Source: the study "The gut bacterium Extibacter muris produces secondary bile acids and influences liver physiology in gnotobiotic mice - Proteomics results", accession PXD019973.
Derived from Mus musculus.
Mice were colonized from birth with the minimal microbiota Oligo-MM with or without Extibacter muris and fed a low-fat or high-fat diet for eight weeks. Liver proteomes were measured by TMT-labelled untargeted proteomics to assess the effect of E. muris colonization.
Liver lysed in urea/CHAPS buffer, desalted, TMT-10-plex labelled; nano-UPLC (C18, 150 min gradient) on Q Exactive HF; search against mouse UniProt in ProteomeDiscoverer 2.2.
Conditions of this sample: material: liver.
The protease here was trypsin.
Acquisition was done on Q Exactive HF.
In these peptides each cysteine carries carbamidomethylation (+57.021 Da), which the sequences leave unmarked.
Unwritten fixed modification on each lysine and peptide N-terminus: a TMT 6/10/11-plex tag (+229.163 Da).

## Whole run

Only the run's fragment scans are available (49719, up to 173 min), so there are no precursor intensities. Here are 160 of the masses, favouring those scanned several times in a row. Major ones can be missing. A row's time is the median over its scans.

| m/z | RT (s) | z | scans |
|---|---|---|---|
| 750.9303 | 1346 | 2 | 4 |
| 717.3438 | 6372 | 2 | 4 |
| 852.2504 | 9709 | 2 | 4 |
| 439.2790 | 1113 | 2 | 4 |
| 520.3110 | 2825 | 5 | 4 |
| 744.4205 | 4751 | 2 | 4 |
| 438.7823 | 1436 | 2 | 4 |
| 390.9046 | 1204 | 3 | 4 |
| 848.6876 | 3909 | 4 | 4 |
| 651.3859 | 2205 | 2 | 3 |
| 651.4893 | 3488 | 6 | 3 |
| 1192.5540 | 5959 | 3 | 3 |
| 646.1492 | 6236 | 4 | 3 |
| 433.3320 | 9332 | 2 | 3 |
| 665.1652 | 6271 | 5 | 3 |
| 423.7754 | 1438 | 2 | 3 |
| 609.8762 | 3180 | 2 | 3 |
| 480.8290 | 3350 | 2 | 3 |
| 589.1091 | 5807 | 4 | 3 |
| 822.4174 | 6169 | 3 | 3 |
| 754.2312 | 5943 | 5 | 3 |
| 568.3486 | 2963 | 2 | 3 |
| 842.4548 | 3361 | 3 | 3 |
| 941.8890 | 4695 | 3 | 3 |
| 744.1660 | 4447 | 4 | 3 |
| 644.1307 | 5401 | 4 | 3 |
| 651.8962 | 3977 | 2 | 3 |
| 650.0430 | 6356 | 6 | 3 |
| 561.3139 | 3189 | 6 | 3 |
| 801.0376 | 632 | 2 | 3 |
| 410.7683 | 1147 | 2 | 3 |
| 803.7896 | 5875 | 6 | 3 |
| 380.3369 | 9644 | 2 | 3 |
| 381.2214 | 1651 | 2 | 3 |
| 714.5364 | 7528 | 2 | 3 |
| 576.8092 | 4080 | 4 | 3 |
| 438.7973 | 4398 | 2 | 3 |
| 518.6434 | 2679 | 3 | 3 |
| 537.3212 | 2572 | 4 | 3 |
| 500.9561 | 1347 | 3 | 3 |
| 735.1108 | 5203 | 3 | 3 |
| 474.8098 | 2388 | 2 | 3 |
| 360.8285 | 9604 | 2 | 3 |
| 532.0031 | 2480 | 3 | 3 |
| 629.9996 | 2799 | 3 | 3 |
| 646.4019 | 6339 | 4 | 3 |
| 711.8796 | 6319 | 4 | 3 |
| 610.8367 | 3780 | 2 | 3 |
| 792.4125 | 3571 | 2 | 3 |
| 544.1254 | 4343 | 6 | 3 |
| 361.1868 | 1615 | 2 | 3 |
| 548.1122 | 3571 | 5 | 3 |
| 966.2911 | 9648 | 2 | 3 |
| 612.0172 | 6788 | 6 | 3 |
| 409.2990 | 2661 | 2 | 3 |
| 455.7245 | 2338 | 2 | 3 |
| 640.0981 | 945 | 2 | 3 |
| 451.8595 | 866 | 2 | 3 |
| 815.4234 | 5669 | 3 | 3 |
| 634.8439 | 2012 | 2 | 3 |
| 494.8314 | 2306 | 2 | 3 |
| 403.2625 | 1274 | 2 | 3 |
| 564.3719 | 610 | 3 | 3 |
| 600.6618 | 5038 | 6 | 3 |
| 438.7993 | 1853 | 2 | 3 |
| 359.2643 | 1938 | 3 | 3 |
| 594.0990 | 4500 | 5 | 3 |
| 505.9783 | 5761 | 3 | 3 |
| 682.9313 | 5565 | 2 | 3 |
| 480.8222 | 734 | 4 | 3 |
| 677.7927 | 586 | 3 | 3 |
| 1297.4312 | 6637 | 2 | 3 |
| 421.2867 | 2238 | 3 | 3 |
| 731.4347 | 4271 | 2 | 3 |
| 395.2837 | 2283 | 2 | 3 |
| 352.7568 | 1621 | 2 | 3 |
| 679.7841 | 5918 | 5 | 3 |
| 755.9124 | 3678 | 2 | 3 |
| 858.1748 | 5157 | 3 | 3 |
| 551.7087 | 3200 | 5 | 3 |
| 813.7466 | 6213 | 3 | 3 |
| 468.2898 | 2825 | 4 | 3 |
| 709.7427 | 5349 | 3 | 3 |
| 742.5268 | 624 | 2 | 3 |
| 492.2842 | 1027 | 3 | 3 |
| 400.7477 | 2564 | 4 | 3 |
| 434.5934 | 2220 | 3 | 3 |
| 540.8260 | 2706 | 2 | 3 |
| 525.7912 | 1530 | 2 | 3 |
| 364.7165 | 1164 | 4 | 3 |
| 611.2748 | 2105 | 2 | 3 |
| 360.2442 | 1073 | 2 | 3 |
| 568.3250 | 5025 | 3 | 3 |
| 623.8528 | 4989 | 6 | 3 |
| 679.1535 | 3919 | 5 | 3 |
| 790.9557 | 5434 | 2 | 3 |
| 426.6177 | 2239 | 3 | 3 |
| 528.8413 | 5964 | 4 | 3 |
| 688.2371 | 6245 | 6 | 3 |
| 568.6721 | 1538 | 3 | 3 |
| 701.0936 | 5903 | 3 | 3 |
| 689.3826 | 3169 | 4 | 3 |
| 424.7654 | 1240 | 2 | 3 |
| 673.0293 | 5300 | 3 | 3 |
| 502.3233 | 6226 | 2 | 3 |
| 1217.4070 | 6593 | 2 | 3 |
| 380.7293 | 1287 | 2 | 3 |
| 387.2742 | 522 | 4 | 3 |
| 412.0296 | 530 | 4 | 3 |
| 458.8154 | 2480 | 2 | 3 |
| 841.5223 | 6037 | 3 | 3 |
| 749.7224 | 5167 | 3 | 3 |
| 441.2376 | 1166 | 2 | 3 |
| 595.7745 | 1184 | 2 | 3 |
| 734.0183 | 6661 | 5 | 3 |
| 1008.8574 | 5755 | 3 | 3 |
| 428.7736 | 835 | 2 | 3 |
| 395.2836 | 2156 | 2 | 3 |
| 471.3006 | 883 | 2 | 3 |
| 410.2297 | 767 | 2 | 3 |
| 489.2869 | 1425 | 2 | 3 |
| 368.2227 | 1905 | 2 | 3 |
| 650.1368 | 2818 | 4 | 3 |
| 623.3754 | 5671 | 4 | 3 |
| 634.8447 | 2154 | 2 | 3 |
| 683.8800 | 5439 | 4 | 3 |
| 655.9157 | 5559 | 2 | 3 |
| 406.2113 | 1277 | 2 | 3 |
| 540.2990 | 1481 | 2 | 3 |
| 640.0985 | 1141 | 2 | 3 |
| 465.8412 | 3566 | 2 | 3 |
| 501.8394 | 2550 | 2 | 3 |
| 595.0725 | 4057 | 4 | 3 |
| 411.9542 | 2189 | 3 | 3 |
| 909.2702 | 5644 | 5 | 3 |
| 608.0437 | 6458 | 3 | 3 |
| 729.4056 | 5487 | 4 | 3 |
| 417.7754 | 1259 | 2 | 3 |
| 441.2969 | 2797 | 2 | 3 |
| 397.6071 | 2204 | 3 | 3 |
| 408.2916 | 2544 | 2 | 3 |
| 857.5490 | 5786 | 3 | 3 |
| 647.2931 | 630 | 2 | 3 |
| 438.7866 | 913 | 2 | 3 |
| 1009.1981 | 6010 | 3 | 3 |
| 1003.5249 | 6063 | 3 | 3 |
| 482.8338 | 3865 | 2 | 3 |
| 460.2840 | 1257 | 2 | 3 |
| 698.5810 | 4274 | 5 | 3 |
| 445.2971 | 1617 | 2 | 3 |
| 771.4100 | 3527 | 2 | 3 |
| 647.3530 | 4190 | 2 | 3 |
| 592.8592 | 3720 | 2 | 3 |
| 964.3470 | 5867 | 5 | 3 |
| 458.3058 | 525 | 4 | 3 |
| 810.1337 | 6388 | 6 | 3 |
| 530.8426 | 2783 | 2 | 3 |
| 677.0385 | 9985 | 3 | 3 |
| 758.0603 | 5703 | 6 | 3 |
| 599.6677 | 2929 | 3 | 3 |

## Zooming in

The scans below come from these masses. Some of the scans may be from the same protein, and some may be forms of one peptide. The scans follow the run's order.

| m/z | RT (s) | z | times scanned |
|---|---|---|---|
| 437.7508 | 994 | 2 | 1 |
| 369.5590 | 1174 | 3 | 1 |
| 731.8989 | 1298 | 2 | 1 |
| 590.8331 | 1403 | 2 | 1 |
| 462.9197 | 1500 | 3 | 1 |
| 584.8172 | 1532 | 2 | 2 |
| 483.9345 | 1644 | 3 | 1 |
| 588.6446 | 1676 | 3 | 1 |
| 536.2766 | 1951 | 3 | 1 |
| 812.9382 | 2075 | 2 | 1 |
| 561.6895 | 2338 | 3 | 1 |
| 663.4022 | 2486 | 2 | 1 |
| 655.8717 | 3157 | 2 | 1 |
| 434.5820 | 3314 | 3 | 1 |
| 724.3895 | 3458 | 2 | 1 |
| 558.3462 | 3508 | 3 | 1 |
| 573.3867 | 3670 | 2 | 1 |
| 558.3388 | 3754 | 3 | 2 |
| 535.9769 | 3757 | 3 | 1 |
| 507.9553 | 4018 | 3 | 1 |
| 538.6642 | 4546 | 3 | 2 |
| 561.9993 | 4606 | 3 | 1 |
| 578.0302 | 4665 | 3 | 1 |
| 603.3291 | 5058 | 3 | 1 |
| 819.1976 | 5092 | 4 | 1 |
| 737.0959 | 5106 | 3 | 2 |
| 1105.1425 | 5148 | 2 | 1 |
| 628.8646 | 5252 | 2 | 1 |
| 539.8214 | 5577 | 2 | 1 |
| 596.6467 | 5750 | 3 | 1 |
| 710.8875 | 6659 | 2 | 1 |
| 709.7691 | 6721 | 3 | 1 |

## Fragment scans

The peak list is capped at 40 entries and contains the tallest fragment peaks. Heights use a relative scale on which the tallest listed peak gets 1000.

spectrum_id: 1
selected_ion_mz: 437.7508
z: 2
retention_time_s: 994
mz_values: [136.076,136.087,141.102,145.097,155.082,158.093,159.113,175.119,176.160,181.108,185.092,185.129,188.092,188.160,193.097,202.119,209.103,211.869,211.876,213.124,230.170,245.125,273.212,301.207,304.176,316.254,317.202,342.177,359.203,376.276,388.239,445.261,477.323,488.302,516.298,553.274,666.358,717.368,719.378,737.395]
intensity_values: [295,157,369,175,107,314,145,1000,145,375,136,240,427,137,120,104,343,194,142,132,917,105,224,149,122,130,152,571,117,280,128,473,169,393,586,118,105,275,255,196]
Fragment matches: {"y1-NH3+": 158.093, "y1+": 175.119, "whole tag": 230.170, "y2-NH3+": 245.125, "b1+": 317.202, "y3-NH3+": 342.177, "y3+": 359.203, "b2+": 388.239, "b3+": 445.261, "a4+": 488.302, "b4+": 516.298}
Plausible peptides:
  SAGAPSR (near certain)
From: a variant or close relative of Drebrin-like protein (Dbnl, Q62418)

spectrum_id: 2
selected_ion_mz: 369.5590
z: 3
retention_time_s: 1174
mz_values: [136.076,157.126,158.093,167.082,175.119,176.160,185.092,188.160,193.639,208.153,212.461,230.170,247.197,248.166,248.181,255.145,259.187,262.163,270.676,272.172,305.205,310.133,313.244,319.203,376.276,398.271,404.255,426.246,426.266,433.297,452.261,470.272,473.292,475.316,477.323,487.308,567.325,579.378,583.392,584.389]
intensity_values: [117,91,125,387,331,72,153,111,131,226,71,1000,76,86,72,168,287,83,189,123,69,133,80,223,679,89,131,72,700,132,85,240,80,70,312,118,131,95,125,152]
Fragment matches: {"y1-NH3+": 158.093, "y1+": 175.119, "b1++": 193.639, "whole tag": 230.170, "y2-NH3+": 255.145, "b3-NH3++": 262.163, "b3++": 270.676, "y2+": 272.172, "b4++": 319.203, "b2-NH3+": 426.266, "y4-H2O+": 452.261, "y4+": 470.272, "y5+": 567.325}
Plausible peptides:
  RGPPPTPR (near certain)
From: Asialoglycoprotein receptor 1 (Asgr1, P34927)

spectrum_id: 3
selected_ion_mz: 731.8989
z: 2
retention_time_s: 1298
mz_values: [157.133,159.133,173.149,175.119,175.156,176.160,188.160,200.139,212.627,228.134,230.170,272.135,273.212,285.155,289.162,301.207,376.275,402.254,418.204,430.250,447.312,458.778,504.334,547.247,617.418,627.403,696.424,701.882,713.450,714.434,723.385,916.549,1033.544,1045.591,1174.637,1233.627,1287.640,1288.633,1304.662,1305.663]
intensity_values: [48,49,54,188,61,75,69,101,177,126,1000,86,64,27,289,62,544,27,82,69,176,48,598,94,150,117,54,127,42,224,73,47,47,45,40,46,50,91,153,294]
Fragment matches: {"y1+": 175.119, "whole tag": 230.170, "y2-NH3+": 272.135, "a1+": 273.212, "y2+": 289.162, "b1+": 301.207, "a2+": 402.254, "y3+": 418.204, "b2+": 430.250, "b4++": 458.778, "y4+": 547.247, "precursor-NH3++": 723.385, "b4+": 916.549, "y6+": 1033.544, "b5+": 1045.591, "b6+": 1174.637}
Plausible peptides:
  AEKEEENR (near certain)
From: Drebrin-like protein (Dbnl, Q62418)

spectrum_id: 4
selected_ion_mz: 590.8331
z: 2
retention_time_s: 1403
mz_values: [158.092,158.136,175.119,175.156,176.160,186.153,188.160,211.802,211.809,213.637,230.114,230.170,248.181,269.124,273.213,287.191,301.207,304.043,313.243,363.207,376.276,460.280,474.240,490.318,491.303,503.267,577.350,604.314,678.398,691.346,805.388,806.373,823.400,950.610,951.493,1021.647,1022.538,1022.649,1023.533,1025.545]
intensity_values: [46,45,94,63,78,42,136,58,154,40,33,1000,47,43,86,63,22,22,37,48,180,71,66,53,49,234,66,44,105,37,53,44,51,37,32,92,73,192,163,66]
Fragment matches: {"whole tag": 230.170, "b1+": 287.191, "y1+": 376.276, "y2+": 490.318, "b3+": 503.267, "y3+": 577.350, "b4+": 604.314, "y4+": 678.398, "b5+": 691.346, "b6+": 805.388}
Plausible peptides:
  GTDTSNK (near certain)
From: C-Jun-amino-terminal kinase-interacting protein 4 (Spag9, Q58A65)

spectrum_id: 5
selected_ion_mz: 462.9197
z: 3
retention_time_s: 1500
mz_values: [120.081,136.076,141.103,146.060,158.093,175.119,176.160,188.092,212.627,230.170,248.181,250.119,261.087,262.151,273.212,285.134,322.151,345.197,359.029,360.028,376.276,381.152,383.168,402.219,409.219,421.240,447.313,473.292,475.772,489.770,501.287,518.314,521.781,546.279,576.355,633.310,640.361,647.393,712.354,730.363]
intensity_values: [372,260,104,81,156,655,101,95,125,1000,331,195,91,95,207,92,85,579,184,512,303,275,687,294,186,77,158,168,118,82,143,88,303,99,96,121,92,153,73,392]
Fragment matches: {"F immonium": 120.081, "y1-NH3+": 158.093, "y1+": 175.119, "whole tag": 230.170, "y2+": 262.151, "HF internal": 285.134, "PSH internal": 322.151, "b1+": 345.197, "b2+": 402.219, "y3+": 409.219, "b6++": 421.240, "a3+": 473.292, "b7++": 489.770, "b3+": 501.287, "y9++": 521.781, "y4+": 546.279, "y5+": 633.310, "b4-NH3+": 640.361, "y6-H2O+": 712.354, "y6+": 730.363}
Plausible peptides:
  N[+0.9840]GVRPSHFSR (near certain)
From: Small ribosomal subunit protein eS19 (Rps19, Q9CZX8)

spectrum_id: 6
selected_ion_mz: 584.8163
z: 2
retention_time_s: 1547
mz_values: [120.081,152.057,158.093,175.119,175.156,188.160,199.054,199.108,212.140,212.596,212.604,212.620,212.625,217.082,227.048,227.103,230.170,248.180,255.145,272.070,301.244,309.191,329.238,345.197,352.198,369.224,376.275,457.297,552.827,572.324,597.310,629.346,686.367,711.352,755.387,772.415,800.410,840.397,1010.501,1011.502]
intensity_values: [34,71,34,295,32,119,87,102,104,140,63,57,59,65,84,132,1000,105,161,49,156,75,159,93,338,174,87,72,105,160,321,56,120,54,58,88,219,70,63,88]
Fragment matches: {"y1-NH3+": 158.093, "y1+": 175.119, "whole tag": 230.170, "y2-NH3+": 255.145, "a1+": 301.244, "b1+": 329.238, "y3-NH3+": 352.198, "y3+": 369.224, "b2+": 457.297, "b3+": 572.324, "y6+": 597.310, "b4+": 629.346, "b5+": 686.367, "a6+": 772.415, "b6+": 800.410, "y8+": 840.397}
Plausible peptides:
  VQDGGNPPR (near certain)
From: Protocadherin 1 (Pcdh1, Q8CFX3)

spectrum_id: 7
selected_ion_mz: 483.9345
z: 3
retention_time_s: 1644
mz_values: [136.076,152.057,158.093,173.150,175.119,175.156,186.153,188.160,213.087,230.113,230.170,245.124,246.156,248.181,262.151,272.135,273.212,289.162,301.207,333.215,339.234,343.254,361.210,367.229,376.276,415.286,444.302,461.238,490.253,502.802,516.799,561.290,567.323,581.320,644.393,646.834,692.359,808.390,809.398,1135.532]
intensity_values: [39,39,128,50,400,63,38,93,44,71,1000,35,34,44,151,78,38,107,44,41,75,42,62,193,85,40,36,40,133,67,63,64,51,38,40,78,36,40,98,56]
Fragment matches: {"y1-NH3+": 158.093, "y1+": 175.119, "whole tag": 230.170, "y2-NH3+": 272.135, "y2+": 289.162, "a1+": 333.215, "b1+": 361.210, "b2+": 490.253, "b5++": 516.799, "b3+": 561.290, "b6++": 581.320}
Plausible peptides:
  MEANKENR (near certain)
From: Stathmin (Stmn1, P54227)

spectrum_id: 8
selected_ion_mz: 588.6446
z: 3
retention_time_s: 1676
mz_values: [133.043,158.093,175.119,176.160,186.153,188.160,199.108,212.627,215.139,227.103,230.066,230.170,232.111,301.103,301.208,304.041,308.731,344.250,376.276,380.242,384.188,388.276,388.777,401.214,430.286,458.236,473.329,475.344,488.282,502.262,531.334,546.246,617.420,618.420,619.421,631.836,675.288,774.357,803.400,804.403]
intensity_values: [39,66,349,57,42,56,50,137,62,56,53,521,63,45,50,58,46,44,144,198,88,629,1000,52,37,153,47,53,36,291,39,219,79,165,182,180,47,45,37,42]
Fragment matches: {"y1-NH3+": 158.093, "y1+": 175.119, "whole tag": 230.170, "b3++": 380.242, "y3-NH3+": 384.188, "y3+": 401.214, "y4+": 502.262, "b8++": 631.836}
Plausible peptides:
  GKDTTEGDTPER (very likely)
From: Bile salt export pump (Abcb11, Q9QY30)

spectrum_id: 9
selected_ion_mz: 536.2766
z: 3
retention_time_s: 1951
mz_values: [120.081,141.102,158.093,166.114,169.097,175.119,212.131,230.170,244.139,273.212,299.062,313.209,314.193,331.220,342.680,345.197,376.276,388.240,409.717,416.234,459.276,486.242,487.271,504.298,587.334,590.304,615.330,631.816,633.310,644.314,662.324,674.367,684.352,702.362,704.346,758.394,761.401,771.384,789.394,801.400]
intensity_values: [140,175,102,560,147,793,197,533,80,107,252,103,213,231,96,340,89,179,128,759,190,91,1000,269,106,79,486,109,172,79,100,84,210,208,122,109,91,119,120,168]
Fragment matches: {"F immonium": 120.081, "PA-CO internal": 141.102, "y1-NH3+": 158.093, "y2++": 166.114, "PA internal": 169.097, "y1+": 175.119, "whole tag": 230.170, "y2-H2O+": 313.209, "y2-NH3+": 314.193, "y2+": 331.220, "b1+": 345.197, "a2+": 388.240, "y7++": 409.717, "b2+": 416.234, "a3+": 459.276, "y4-NH3+": 486.242, "b3+": 487.271, "a4+": 587.334, "b4+": 615.330, "y12++": 631.816, "y5-NH3+": 633.310, "PAFGDR internal": 644.314, "a5+": 674.367, "b5-H2O+": 684.352, "b5+": 702.362, "y6-NH3+": 704.346, "a6+": 761.401, "b6-H2O+": 771.384, "b6+": 789.394, "y7-NH3+": 801.400}
Plausible peptides:
  DAAQSSPAFGDRR (near certain)
From: Delta-aminolevulinic acid dehydratase (Alad, P10518)

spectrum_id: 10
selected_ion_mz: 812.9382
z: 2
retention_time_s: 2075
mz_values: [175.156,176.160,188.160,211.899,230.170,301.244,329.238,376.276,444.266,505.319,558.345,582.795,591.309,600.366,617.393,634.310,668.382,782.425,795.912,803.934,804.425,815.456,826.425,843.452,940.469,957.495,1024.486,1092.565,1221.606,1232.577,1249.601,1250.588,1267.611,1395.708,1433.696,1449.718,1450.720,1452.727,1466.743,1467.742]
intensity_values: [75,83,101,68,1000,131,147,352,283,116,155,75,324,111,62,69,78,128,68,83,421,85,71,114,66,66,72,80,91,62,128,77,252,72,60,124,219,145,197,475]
Fragment matches: {"whole tag": 230.170, "a1+": 301.244, "b1+": 329.238, "y1+": 376.276, "b2+": 444.266, "y2+": 505.319, "y7-NH3++": 582.795, "y7++": 591.309, "b3+": 600.366, "y3+": 668.382, "y4+": 782.425, "precursor-H2O++": 803.934, "precursor-NH3++": 804.425, "a5+": 815.456, "b5-NH3+": 826.425, "b5+": 843.452, "b6-NH3+": 940.469, "b6+": 957.495, "a8+": 1221.606, "b8-NH3+": 1232.577, "b8+": 1249.601}
Plausible peptides:
  VDRNENYEK (near certain)
From: Fatty acid-binding protein, intestinal (Fabp2, P55050)

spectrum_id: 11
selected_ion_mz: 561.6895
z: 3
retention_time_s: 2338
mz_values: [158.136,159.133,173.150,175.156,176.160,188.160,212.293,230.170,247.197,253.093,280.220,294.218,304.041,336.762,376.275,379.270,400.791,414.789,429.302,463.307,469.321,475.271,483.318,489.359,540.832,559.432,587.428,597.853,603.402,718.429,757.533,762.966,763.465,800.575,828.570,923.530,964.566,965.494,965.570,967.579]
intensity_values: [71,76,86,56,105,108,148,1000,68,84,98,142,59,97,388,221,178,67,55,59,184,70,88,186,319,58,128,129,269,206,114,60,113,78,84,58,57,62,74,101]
Fragment matches: {"whole tag": 230.170, "HD internal": 253.093, "b1++": 294.218, "y1+": 376.275, "b3++": 379.270, "b4++": 414.789, "b5++": 483.318, "y2+": 489.359, "b6++": 540.832, "a1+": 559.432, "b1+": 587.428, "b7++": 597.853, "y3+": 603.402, "y4+": 718.429, "b3+": 757.533, "a4+": 800.575, "b4+": 828.570}
Plausible peptides:
  KLGAHDNLK (near certain)
From: Fatty acid-binding protein, intestinal (Fabp2, P55050)

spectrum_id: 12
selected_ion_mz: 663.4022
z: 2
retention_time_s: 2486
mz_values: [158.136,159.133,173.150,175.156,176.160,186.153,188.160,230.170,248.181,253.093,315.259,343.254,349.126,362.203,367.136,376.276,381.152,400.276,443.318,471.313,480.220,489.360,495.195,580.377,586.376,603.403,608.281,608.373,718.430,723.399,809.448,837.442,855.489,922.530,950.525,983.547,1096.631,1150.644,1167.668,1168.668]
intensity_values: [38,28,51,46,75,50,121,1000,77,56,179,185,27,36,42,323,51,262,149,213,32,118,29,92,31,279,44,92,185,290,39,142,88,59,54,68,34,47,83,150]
Compared with scan 11, the neutral mass is about 357.26 Da lighter. Shared peaks include that scan's y1+, y2+, y3+ and y4+. Moved by the same mass, divided by the ion's charge: scan 11's b3+ to 400.276 (b2+ here), b4+ to 471.313 (b3+ here), b6++ to 362.203 (b5++ here).
Fragment matches: {"whole tag": 230.170, "HD internal": 253.093, "a1+": 315.259, "b1+": 343.254, "b5++": 362.203, "HDN internal": 367.136, "y1+": 376.276, "GAHD internal": 381.152, "b2+": 400.276, "a3+": 443.318, "b3+": 471.313, "HDNL internal": 480.220, "y2+": 489.360, "a4+": 580.377, "y3-NH3+": 586.376, "y3+": 603.403, "b4+": 608.373, "y4+": 718.430, "b5+": 723.399, "a6+": 809.448, "b6+": 837.442, "y5+": 855.489, "a7+": 922.530, "b7+": 950.525, "y7+": 983.547}
Plausible peptides:
  LGAHDNLK (near certain)
From: Fatty acid-binding protein, intestinal (Fabp2, P55050)

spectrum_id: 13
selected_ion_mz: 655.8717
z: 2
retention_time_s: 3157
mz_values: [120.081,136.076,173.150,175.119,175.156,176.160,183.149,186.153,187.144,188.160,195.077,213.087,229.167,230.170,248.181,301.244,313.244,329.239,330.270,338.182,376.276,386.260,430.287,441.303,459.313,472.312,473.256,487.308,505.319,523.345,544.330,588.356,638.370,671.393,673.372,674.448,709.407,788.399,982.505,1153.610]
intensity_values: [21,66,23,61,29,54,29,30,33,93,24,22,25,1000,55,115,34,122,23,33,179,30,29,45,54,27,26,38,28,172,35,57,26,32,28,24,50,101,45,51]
Fragment matches: {"F immonium": 120.081, "whole tag": 230.170, "a1+": 301.244, "b1+": 329.239, "y1+": 376.276, "b2+": 430.287, "y2+": 523.345, "b3+": 544.330, "y3+": 638.370, "b4+": 673.372, "b5+": 788.399, "y6+": 982.505}
Plausible peptides:
  VTNEDFK (near certain)
From: 26S proteasome regulatory subunit 4 (Psmc1, P62192)

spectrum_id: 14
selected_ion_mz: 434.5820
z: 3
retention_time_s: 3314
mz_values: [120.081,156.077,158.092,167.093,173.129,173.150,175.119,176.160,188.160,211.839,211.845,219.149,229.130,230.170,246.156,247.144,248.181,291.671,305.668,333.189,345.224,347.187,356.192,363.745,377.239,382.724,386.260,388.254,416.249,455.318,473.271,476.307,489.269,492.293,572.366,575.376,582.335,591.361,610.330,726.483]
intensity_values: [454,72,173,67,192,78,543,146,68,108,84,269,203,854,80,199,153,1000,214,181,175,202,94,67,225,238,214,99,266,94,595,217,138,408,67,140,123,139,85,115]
Fragment matches: {"F immonium": 120.081, "y1-NH3+": 158.092, "y1+": 175.119, "VF-CO internal": 219.149, "y2-NH3+": 229.130, "whole tag": 230.170, "y2+": 246.156, "VF internal": 247.144, "b3++": 305.668, "y3+": 345.224, "b4-H2O++": 347.187, "b4++": 356.192, "a1+": 388.254, "b1+": 416.249, "b2+": 473.271, "y4+": 492.293, "a3+": 582.335, "y5+": 591.361, "b3+": 610.330}
Plausible peptides:
  WGHTVFVAR (near certain)
From: Aspartate dehydrogenase domain-containing protein (Aspdh, Q9DCQ2)

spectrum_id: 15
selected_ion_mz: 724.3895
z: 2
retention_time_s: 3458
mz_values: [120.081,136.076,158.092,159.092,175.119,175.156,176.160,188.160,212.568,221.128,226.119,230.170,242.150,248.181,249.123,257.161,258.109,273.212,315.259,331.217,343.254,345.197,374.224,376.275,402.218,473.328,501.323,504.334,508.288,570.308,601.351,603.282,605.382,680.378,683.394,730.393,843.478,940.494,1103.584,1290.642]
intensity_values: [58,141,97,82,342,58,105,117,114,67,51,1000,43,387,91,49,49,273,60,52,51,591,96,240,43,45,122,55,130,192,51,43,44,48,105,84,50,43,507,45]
Fragment matches: {"Y immonium": 136.076, "y1-NH3+": 158.092, "y1+": 175.119, "GPA internal": 226.119, "whole tag": 230.170, "LQ internal": 242.150, "y2-NH3+": 257.161, "QE internal": 258.109, "b1+": 345.197, "a2+": 374.224, "b2+": 402.218, "y4+": 508.288, "b4+": 570.308, "b5+": 683.394, "b7+": 940.494, "y10+": 1103.584}
Plausible peptides:
  N[+0.9840]GPALQEAYVR (near certain)
From: Drebrin-like protein (Dbnl, Q62418)

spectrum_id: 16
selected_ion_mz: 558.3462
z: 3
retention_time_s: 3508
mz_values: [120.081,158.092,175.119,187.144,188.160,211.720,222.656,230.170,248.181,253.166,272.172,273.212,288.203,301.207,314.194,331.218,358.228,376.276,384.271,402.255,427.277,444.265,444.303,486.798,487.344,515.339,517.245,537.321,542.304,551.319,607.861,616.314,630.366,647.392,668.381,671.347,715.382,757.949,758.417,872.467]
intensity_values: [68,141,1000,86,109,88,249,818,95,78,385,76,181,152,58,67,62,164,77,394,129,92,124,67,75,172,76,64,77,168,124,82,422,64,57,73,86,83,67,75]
Fragment matches: {"y1-NH3+": 158.092, "y1+": 175.119, "whole tag": 230.170, "b2+": 444.265, "b5++": 486.798, "b6++": 551.319, "b7++": 607.861}
Plausible peptides:
  VDNGKELIAVR selected as M+1 (near certain)
From: Fatty acid-binding protein, intestinal (Fabp2, P55050)

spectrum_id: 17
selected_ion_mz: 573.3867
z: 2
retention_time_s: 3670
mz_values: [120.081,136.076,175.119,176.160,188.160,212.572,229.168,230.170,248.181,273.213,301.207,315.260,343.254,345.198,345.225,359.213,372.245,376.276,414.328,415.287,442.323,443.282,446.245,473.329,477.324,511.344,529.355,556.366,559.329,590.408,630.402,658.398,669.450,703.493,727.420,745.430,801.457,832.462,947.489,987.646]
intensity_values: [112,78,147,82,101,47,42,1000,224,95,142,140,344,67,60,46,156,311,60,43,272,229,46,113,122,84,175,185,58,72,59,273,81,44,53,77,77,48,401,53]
Fragment matches: {"whole tag": 230.170, "a1+": 273.213, "b1+": 301.207, "b2+": 372.245, "y1+": 376.276, "a3+": 415.287, "b3+": 443.282, "y2+": 477.324, "b4+": 556.366, "y3+": 590.408, "b5+": 669.450, "y4+": 703.493}
Plausible peptides:
  AAALLTK (near certain)
From: UBX domain-containing protein 4 (Ubxn4, Q8VCH8)

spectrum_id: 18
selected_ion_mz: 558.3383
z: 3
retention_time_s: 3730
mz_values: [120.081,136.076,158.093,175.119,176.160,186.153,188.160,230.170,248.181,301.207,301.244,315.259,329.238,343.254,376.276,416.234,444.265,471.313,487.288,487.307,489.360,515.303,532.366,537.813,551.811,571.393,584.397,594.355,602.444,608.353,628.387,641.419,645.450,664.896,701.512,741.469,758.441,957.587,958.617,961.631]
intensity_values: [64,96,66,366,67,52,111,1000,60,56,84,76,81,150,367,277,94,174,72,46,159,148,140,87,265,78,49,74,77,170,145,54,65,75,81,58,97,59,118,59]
Fragment matches: {"y1-NH3+": 158.093, "y1+": 175.119, "whole tag": 230.170, "a1+": 301.244, "b1+": 329.238, "b2+": 444.265, "b5++": 487.288, "b6++": 551.811, "y5+": 571.393, "b7++": 608.353, "b8++": 664.896}
Plausible peptides:
  VDN[+0.9840]GKELIAVR (very likely)
From: Fatty acid-binding protein, intestinal (Fabp2, P55050)

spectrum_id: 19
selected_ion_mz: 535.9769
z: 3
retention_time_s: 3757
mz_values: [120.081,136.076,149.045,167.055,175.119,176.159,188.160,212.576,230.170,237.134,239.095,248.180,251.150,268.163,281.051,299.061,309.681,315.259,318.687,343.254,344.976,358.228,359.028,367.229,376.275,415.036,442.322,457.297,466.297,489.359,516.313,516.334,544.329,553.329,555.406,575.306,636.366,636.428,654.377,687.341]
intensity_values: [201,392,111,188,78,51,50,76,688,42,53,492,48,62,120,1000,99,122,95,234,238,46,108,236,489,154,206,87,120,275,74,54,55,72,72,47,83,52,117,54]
Fragment matches: {"F immonium": 120.081, "whole tag": 230.170, "b3-H2O++": 268.163, "b4-H2O++": 318.687, "b1+": 367.229, "y1+": 376.275, "b2+": 466.297, "y2+": 489.359, "b3+": 553.329, "b4-H2O+": 636.366, "y3+": 636.428, "b4+": 654.377}
Plausible peptides:
  HVSTMANFLK (near certain)
From: Drebrin-like protein (Dbnl, Q62418)

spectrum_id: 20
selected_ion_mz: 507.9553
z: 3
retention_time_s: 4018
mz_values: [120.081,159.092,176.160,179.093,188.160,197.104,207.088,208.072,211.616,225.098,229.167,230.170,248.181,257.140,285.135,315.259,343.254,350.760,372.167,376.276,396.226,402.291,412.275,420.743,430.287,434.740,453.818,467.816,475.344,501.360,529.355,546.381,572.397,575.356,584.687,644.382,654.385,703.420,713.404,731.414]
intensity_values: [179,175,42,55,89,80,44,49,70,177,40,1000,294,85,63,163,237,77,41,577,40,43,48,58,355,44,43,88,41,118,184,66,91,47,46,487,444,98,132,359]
Fragment matches: {"F immonium": 120.081, "SH-CO internal": 197.104, "SH-H2O internal": 207.088, "SH internal": 225.098, "whole tag": 230.170, "HF-CO internal": 257.140, "HF internal": 285.135, "a1+": 315.259, "b1+": 343.254, "SHF internal": 372.167, "y1+": 376.276, "y4++": 396.226, "a2+": 402.291, "b2-H2O+": 412.275, "b2+": 430.287, "b6++": 434.740, "a3+": 501.360, "b3+": 529.355, "b4+": 644.382, "y3+": 654.385, "a5+": 703.420, "b5-H2O+": 713.404, "b5+": 731.414}
Plausible peptides:
  LSVN[+0.9840]SHFMK (near certain)
From: Acyl carrier protein, mitochondrial (Ndufab1, Q9CR21)

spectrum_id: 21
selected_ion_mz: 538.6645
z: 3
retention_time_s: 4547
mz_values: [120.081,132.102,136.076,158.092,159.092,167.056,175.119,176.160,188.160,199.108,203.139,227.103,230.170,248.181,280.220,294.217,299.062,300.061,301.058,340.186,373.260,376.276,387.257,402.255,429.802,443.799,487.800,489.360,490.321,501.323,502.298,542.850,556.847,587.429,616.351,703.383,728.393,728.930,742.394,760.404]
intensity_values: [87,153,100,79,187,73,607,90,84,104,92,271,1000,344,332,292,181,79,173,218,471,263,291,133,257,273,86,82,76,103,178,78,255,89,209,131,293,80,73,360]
Fragment matches: {"y1-NH3+": 158.092, "W immonium": 159.092, "y1+": 175.119, "whole tag": 230.170, "b1++": 294.217, "LPE internal": 340.186, "b2++": 387.257, "b3++": 443.799, "y4+": 502.298, "b5++": 556.847, "b1+": 587.429, "y6+": 728.393}
Plausible peptides:
  KWLPELVDR (near certain)
From: Methylmalonate-semialdehyde/malonate-semialdehyde dehydrogenase [acylating], mitochondrial (Aldh6a1, Q9EQ20)

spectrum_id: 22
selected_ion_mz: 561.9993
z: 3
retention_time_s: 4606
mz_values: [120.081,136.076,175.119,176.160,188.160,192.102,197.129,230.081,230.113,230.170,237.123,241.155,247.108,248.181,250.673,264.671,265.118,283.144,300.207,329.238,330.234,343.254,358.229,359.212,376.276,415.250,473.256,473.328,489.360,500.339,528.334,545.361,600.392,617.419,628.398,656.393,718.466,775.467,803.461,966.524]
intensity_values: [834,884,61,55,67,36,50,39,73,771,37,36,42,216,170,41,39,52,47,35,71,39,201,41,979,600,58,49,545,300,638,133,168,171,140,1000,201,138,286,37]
Fragment matches: {"F immonium": 120.081, "Y immonium": 136.076, "TQ internal": 230.113, "whole tag": 230.170, "YT-CO internal": 237.123, "YT-H2O internal": 247.108, "YT internal": 265.118, "a1+": 330.234, "b1+": 358.229, "y1+": 376.276, "b2+": 415.250, "y2+": 489.360, "a3+": 500.339, "b3+": 528.334, "y3-NH3+": 600.392, "y3+": 617.419, "a4+": 628.398, "b4+": 656.393, "y4+": 718.466, "a5+": 775.467, "b5+": 803.461, "b6+": 966.524}
Plausible peptides:
  QGIQFYTQLK (near certain)
From: Methylmalonate-semialdehyde/malonate-semialdehyde dehydrogenase [acylating], mitochondrial (Aldh6a1, Q9EQ20)

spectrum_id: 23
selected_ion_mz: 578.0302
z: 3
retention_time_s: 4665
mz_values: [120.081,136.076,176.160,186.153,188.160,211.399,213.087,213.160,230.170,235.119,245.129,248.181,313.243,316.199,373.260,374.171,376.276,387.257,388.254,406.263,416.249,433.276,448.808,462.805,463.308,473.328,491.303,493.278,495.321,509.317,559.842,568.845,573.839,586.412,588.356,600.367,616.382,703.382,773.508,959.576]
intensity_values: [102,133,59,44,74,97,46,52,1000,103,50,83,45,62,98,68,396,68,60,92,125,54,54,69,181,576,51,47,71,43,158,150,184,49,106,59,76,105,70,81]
Fragment matches: {"F immonium": 120.081, "whole tag": 230.170, "PFE internal": 374.171, "y1+": 376.276, "b2++": 387.257, "a1+": 388.254, "b1+": 416.249, "y2+": 473.328, "b4++": 509.317, "b5++": 573.839, "y3+": 586.412, "b2+": 773.508, "y6+": 959.576}
Plausible peptides:
  WKPFEIPK (near certain)
From: Homogentisate 1,2-dioxygenase (Hgd, O09173)

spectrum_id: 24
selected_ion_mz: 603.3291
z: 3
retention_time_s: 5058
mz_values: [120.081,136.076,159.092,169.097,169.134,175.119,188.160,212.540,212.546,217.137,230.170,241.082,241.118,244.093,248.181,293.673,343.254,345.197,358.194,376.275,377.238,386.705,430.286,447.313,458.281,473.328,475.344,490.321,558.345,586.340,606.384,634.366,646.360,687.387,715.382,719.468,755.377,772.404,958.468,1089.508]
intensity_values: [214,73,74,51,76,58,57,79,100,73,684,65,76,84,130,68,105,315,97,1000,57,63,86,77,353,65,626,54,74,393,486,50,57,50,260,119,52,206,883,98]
Fragment matches: {"whole tag": 230.170, "GAD internal": 244.093, "b1+": 345.197, "y1+": 376.275, "a2+": 430.286, "b2+": 458.281, "y2+": 475.344, "a3+": 558.345, "b3+": 586.340, "y3+": 606.384, "a4+": 687.387, "b4+": 715.382, "y4+": 719.468, "b5-NH3+": 755.377, "b5+": 772.404, "b7+": 958.468, "b8+": 1089.508}
Plausible peptides:
  DIQEGADMLMVK (near certain)
From: Delta-aminolevulinic acid dehydratase (Alad, P10518)

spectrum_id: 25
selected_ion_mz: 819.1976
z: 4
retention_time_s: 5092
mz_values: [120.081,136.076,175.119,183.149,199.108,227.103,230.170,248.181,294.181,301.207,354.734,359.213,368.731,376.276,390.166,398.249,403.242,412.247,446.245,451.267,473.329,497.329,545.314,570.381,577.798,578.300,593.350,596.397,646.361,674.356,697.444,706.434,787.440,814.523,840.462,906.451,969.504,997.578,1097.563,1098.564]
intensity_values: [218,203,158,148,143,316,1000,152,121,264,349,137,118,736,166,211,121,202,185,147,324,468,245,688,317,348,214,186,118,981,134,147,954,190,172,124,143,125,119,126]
Fragment matches: {"Y immonium": 136.076, "PE-CO internal": 199.108, "PE internal": 227.103, "whole tag": 230.170, "b1+": 359.213, "y1+": 376.276, "PEY internal": 390.166, "b2+": 446.245, "y2+": 473.329, "b3+": 545.314, "y3+": 570.381, "a4+": 646.361, "b4+": 674.356, "b5+": 787.440, "b7+": 997.578}
Plausible peptides:
  ESVELPLTHPEYYEEMGIKPPK (very likely)
From: 26S proteasome regulatory subunit 4 (Psmc1, P62192)

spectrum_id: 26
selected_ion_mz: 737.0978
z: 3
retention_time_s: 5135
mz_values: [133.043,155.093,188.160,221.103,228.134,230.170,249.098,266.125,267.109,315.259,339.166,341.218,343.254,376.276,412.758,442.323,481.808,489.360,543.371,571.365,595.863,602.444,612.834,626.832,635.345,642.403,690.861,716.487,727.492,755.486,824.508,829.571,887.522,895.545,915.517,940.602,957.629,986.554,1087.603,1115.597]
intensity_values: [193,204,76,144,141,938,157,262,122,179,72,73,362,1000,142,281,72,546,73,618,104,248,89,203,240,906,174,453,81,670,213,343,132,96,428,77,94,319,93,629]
Fragment matches: {"C(cam) immonium": 133.043, "IN internal": 228.134, "whole tag": 230.170, "EH-H2O internal": 249.098, "HQ internal": 266.125, "EH internal": 267.109, "a1+": 315.259, "INL internal": 341.218, "b1+": 343.254, "y1+": 376.276, "b2+": 442.323, "y2+": 489.360, "a3+": 543.371, "b3+": 571.365, "y3+": 602.444, "b9++": 626.832, "b4+": 642.403, "b10++": 690.861, "y4+": 716.487, "a5+": 727.492, "b5+": 755.486, "y5+": 829.571, "a6+": 887.522, "b6+": 915.517, "y6-NH3+": 940.602, "y6+": 957.629, "b7+": 986.554, "a8+": 1087.603, "b8+": 1115.597}
Plausible peptides:
  LVEALCAEHQINLIK (near certain)
From: Small ribosomal subunit protein eS12 (Rps12, P63323)

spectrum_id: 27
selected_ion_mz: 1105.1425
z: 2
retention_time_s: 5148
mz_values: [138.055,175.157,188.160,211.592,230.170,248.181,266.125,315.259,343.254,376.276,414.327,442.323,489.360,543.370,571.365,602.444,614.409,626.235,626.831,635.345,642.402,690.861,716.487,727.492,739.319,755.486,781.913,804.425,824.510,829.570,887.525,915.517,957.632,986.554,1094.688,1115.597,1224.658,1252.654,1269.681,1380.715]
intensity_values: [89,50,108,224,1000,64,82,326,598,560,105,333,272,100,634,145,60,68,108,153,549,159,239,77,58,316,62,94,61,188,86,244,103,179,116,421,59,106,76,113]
The same neutral mass as scan 26, in a different charge state and at about the same time. Recurring here: that scan's b9++, b10++, y1+, y2+, y3+, y4+, y5+ and y6+.
Fragment matches: {"whole tag": 230.170, "HQ internal": 266.125, "a1+": 315.259, "b1+": 343.254, "y1+": 376.276, "a2+": 414.327, "b2+": 442.323, "y2+": 489.360, "a3+": 543.370, "b3+": 571.365, "y3+": 602.444, "a4+": 614.409, "b9++": 626.831, "b4+": 642.402, "b10++": 690.861, "y4+": 716.487, "a5+": 727.492, "b5+": 755.486, "b12++": 804.425, "y5+": 829.570, "a6+": 887.525, "b6+": 915.517, "y6+": 957.632, "b7+": 986.554, "y7+": 1094.688, "b8+": 1115.597, "a9+": 1224.658, "b9+": 1252.654, "b10+": 1380.715}
Plausible peptides:
  LVEALCAEHQINLIK (near certain)
From: Small ribosomal subunit protein eS12 (Rps12, P63323)

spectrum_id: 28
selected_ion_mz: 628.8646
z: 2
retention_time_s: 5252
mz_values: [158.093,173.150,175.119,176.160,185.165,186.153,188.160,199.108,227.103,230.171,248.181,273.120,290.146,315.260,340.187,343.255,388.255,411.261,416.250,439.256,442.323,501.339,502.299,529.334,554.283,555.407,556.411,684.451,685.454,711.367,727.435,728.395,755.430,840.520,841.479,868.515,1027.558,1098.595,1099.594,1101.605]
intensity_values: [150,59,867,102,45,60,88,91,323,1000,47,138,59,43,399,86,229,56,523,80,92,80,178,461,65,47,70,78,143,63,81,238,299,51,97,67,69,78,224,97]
Relative to scan 21, the neutral mass is about 357.26 Da lighter. The peaks in common include scan 21's y1+, y4+ and y6+.
Fragment matches: {"y1-NH3+": 158.093, "y1+": 175.119, "PE-CO internal": 199.108, "PE internal": 227.103, "whole tag": 230.171, "y2-NH3+": 273.120, "y2+": 290.146, "LPE internal": 340.187, "a1+": 388.255, "b1+": 416.250, "PELV internal": 439.256, "a2+": 501.339, "y4+": 502.299, "b2+": 529.334, "PELVD internal": 554.283, "y6-NH3+": 711.367, "a4+": 727.435, "y6+": 728.395, "b4+": 755.430, "a5+": 840.520, "y7+": 841.479, "b5+": 868.515}
Plausible peptides:
  WLPELVDR (near certain)
From: Methylmalonate-semialdehyde/malonate-semialdehyde dehydrogenase [acylating], mitochondrial (Aldh6a1, Q9EQ20)

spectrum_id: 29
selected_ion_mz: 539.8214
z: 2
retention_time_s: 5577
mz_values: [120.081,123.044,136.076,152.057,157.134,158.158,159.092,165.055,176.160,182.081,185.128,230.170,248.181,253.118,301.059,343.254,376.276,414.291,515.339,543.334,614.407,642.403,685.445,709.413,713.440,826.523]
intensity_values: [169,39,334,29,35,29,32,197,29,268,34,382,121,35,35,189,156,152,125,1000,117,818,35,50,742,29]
Fragment matches: {"Y immonium": 136.076, "AL-CO internal": 157.134, "y1+": 182.081, "AL internal": 185.128, "whole tag": 230.170, "y2+": 253.118, "b1+": 343.254, "b2+": 414.291, "a3+": 515.339, "b3+": 543.334, "a4+": 614.407, "b4+": 642.403, "a5+": 685.445, "b5+": 713.440, "b6+": 826.523}
Plausible peptides:
  LAEVALAY (near certain)
From: Delta-aminolevulinic acid dehydratase (Alad, P10518)

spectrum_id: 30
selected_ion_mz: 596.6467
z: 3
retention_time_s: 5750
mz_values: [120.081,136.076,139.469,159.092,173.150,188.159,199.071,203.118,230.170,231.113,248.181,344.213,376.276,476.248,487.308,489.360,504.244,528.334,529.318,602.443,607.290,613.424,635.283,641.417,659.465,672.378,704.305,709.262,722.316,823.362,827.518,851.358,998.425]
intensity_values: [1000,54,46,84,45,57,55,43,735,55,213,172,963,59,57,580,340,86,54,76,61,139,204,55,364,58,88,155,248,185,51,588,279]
Fragment matches: {"F immonium": 120.081, "whole tag": 230.170, "b1+": 344.213, "y1+": 376.276, "a2+": 476.248, "y2+": 489.360, "b2+": 504.244, "y3+": 602.443, "a3+": 607.290, "b3+": 635.283, "y4+": 659.465, "b4-H2O+": 704.305, "b4+": 722.316, "a5+": 823.362, "b5+": 851.358, "b6+": 998.425}
Plausible peptides:
  NCMSEFMGLIK (near certain)
From: Homogentisate 1,2-dioxygenase (Hgd, O09173)

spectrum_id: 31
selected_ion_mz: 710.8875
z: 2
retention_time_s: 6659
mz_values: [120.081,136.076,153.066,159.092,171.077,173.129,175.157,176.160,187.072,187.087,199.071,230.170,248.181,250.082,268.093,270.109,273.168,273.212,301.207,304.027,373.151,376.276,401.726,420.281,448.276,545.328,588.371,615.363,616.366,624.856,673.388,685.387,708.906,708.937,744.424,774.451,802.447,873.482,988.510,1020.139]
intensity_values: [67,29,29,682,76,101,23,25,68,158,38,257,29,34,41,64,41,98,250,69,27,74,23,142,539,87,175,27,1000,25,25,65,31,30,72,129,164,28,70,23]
Fragment matches: {"F immonium": 120.081, "W immonium": 159.092, "AD internal": 187.072, "whole tag": 230.170, "a1+": 273.212, "b1+": 301.207, "WAD internal": 373.151, "a2+": 420.281, "b2+": 448.276, "b3+": 545.328, "a4+": 588.371, "b4+": 616.366, "a5+": 774.451, "b5+": 802.447, "b6+": 873.482, "b7+": 988.510}
Plausible peptides:
  AFPAWADTSIL (near certain)
From: Methylmalonate-semialdehyde/malonate-semialdehyde dehydrogenase [acylating], mitochondrial (Aldh6a1, Q9EQ20)

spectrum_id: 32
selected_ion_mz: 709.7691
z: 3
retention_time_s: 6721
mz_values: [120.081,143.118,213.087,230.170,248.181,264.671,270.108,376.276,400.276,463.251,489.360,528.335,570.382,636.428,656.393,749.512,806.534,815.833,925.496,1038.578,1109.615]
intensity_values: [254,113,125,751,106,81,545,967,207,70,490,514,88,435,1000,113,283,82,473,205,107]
Fragment matches: {"F immonium": 120.081, "PD internal": 213.087, "whole tag": 230.170, "PDG internal": 270.108, "y1+": 376.276, "b2+": 400.276, "y2+": 489.360, "b3+": 528.335, "y3+": 636.428, "b4+": 656.393, "y4+": 749.512, "y5+": 806.534, "b7+": 925.496, "b8+": 1038.578, "b9+": 1109.615}
Plausible peptides:
  AVQQPDGLAVLGIFLK (near certain)
From: Carbonic anhydrase 2 (Ca2, P00920)

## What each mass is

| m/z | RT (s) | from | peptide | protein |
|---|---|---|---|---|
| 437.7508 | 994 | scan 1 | SAGAPSR | a variant or close relative of Dbnl |
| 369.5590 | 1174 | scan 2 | RGPPPTPR | Asgr1 |
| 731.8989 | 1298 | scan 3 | AEKEEENR | Dbnl |
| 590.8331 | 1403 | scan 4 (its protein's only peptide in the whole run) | GTDTSNK | Spag9 (rests on one peptide) |
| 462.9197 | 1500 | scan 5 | N[+0.9840]GVRPSHFSR | Rps19 |
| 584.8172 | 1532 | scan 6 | VQDGGNPPR | Pcdh1 |
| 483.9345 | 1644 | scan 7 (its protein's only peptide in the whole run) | MEANKENR | Stmn1 (rests on one peptide) |
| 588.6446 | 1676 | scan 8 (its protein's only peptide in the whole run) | GKDTTEGDTPER | Abcb11 (rests on one peptide) |
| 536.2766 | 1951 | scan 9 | DAAQSSPAFGDRR | Alad |
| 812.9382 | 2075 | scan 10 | VDRNENYEK | Fabp2 |
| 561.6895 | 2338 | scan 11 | KLGAHDNLK | Fabp2 |
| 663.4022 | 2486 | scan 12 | LGAHDNLK | Fabp2 |
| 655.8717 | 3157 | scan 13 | VTNEDFK | Psmc1 |
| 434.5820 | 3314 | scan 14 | WGHTVFVAR | Aspdh |
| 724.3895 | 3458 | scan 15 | N[+0.9840]GPALQEAYVR | Dbnl |
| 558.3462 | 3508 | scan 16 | VDNGKELIAVR selected as M+1 | Fabp2 |
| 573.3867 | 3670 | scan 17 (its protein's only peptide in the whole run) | AAALLTK | Ubxn4 (rests on one peptide) |
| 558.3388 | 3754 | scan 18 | VDN[+0.9840]GKELIAVR | Fabp2 |
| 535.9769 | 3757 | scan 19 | HVSTMANFLK | Dbnl |
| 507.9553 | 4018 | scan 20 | LSVN[+0.9840]SHFMK | Ndufab1 |
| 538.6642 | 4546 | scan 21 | KWLPELVDR | Aldh6a1 |
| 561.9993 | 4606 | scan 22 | QGIQFYTQLK | Aldh6a1 |
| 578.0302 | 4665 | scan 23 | WKPFEIPK | Hgd |
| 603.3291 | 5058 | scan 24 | DIQEGADMLMVK | Alad |
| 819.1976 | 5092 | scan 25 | ESVELPLTHPEYYEEMGIKPPK | Psmc1 |
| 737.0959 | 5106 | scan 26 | LVEALCAEHQINLIK | Rps12 |
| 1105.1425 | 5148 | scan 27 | LVEALCAEHQINLIK | Rps12 |
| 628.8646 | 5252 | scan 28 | WLPELVDR | Aldh6a1 |
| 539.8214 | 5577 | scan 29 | LAEVALAY | Alad |
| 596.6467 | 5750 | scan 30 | NCMSEFMGLIK | Hgd |
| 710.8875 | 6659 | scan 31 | AFPAWADTSIL | Aldh6a1 |
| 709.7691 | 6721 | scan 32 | AVQQPDGLAVLGIFLK | Ca2 |

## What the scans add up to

- Scans 1, 3, 15 and 19: 4 peptides of Drebrin-like protein (Dbnl, Q62418) or of its close relatives.
- Scans 9, 24 and 29: 3 peptides of Delta-aminolevulinic acid dehydratase (Alad, P10518). These scans cover residues 150-157, 210-222 and 241-252 of its 330 residues.
- Scans 10, 11, 12, 16 and 18: 4 peptides of Fatty acid-binding protein, intestinal (Fabp2, P55050). These scans cover residues 9-17, 30-38 and 97-107 of its 132 residues.
- Scans 13 and 25: 2 peptides of 26S proteasome regulatory subunit 4 (Psmc1, P62192). These scans cover residues 199-220 and 414-420 of its 440 residues.
- Scans 21, 22, 28 and 31: 4 peptides of Methylmalonate-semialdehyde/malonate-semialdehyde dehydrogenase [acylating], mitochondrial (Aldh6a1, Q9EQ20). These scans cover residues 89-99, 331-339 and 501-510 of its 535 residues.
- Scans 23 and 30: 2 peptides of Homogentisate 1,2-dioxygenase (Hgd, O09173). These scans cover residues 97-104 and 337-347 of its 445 residues.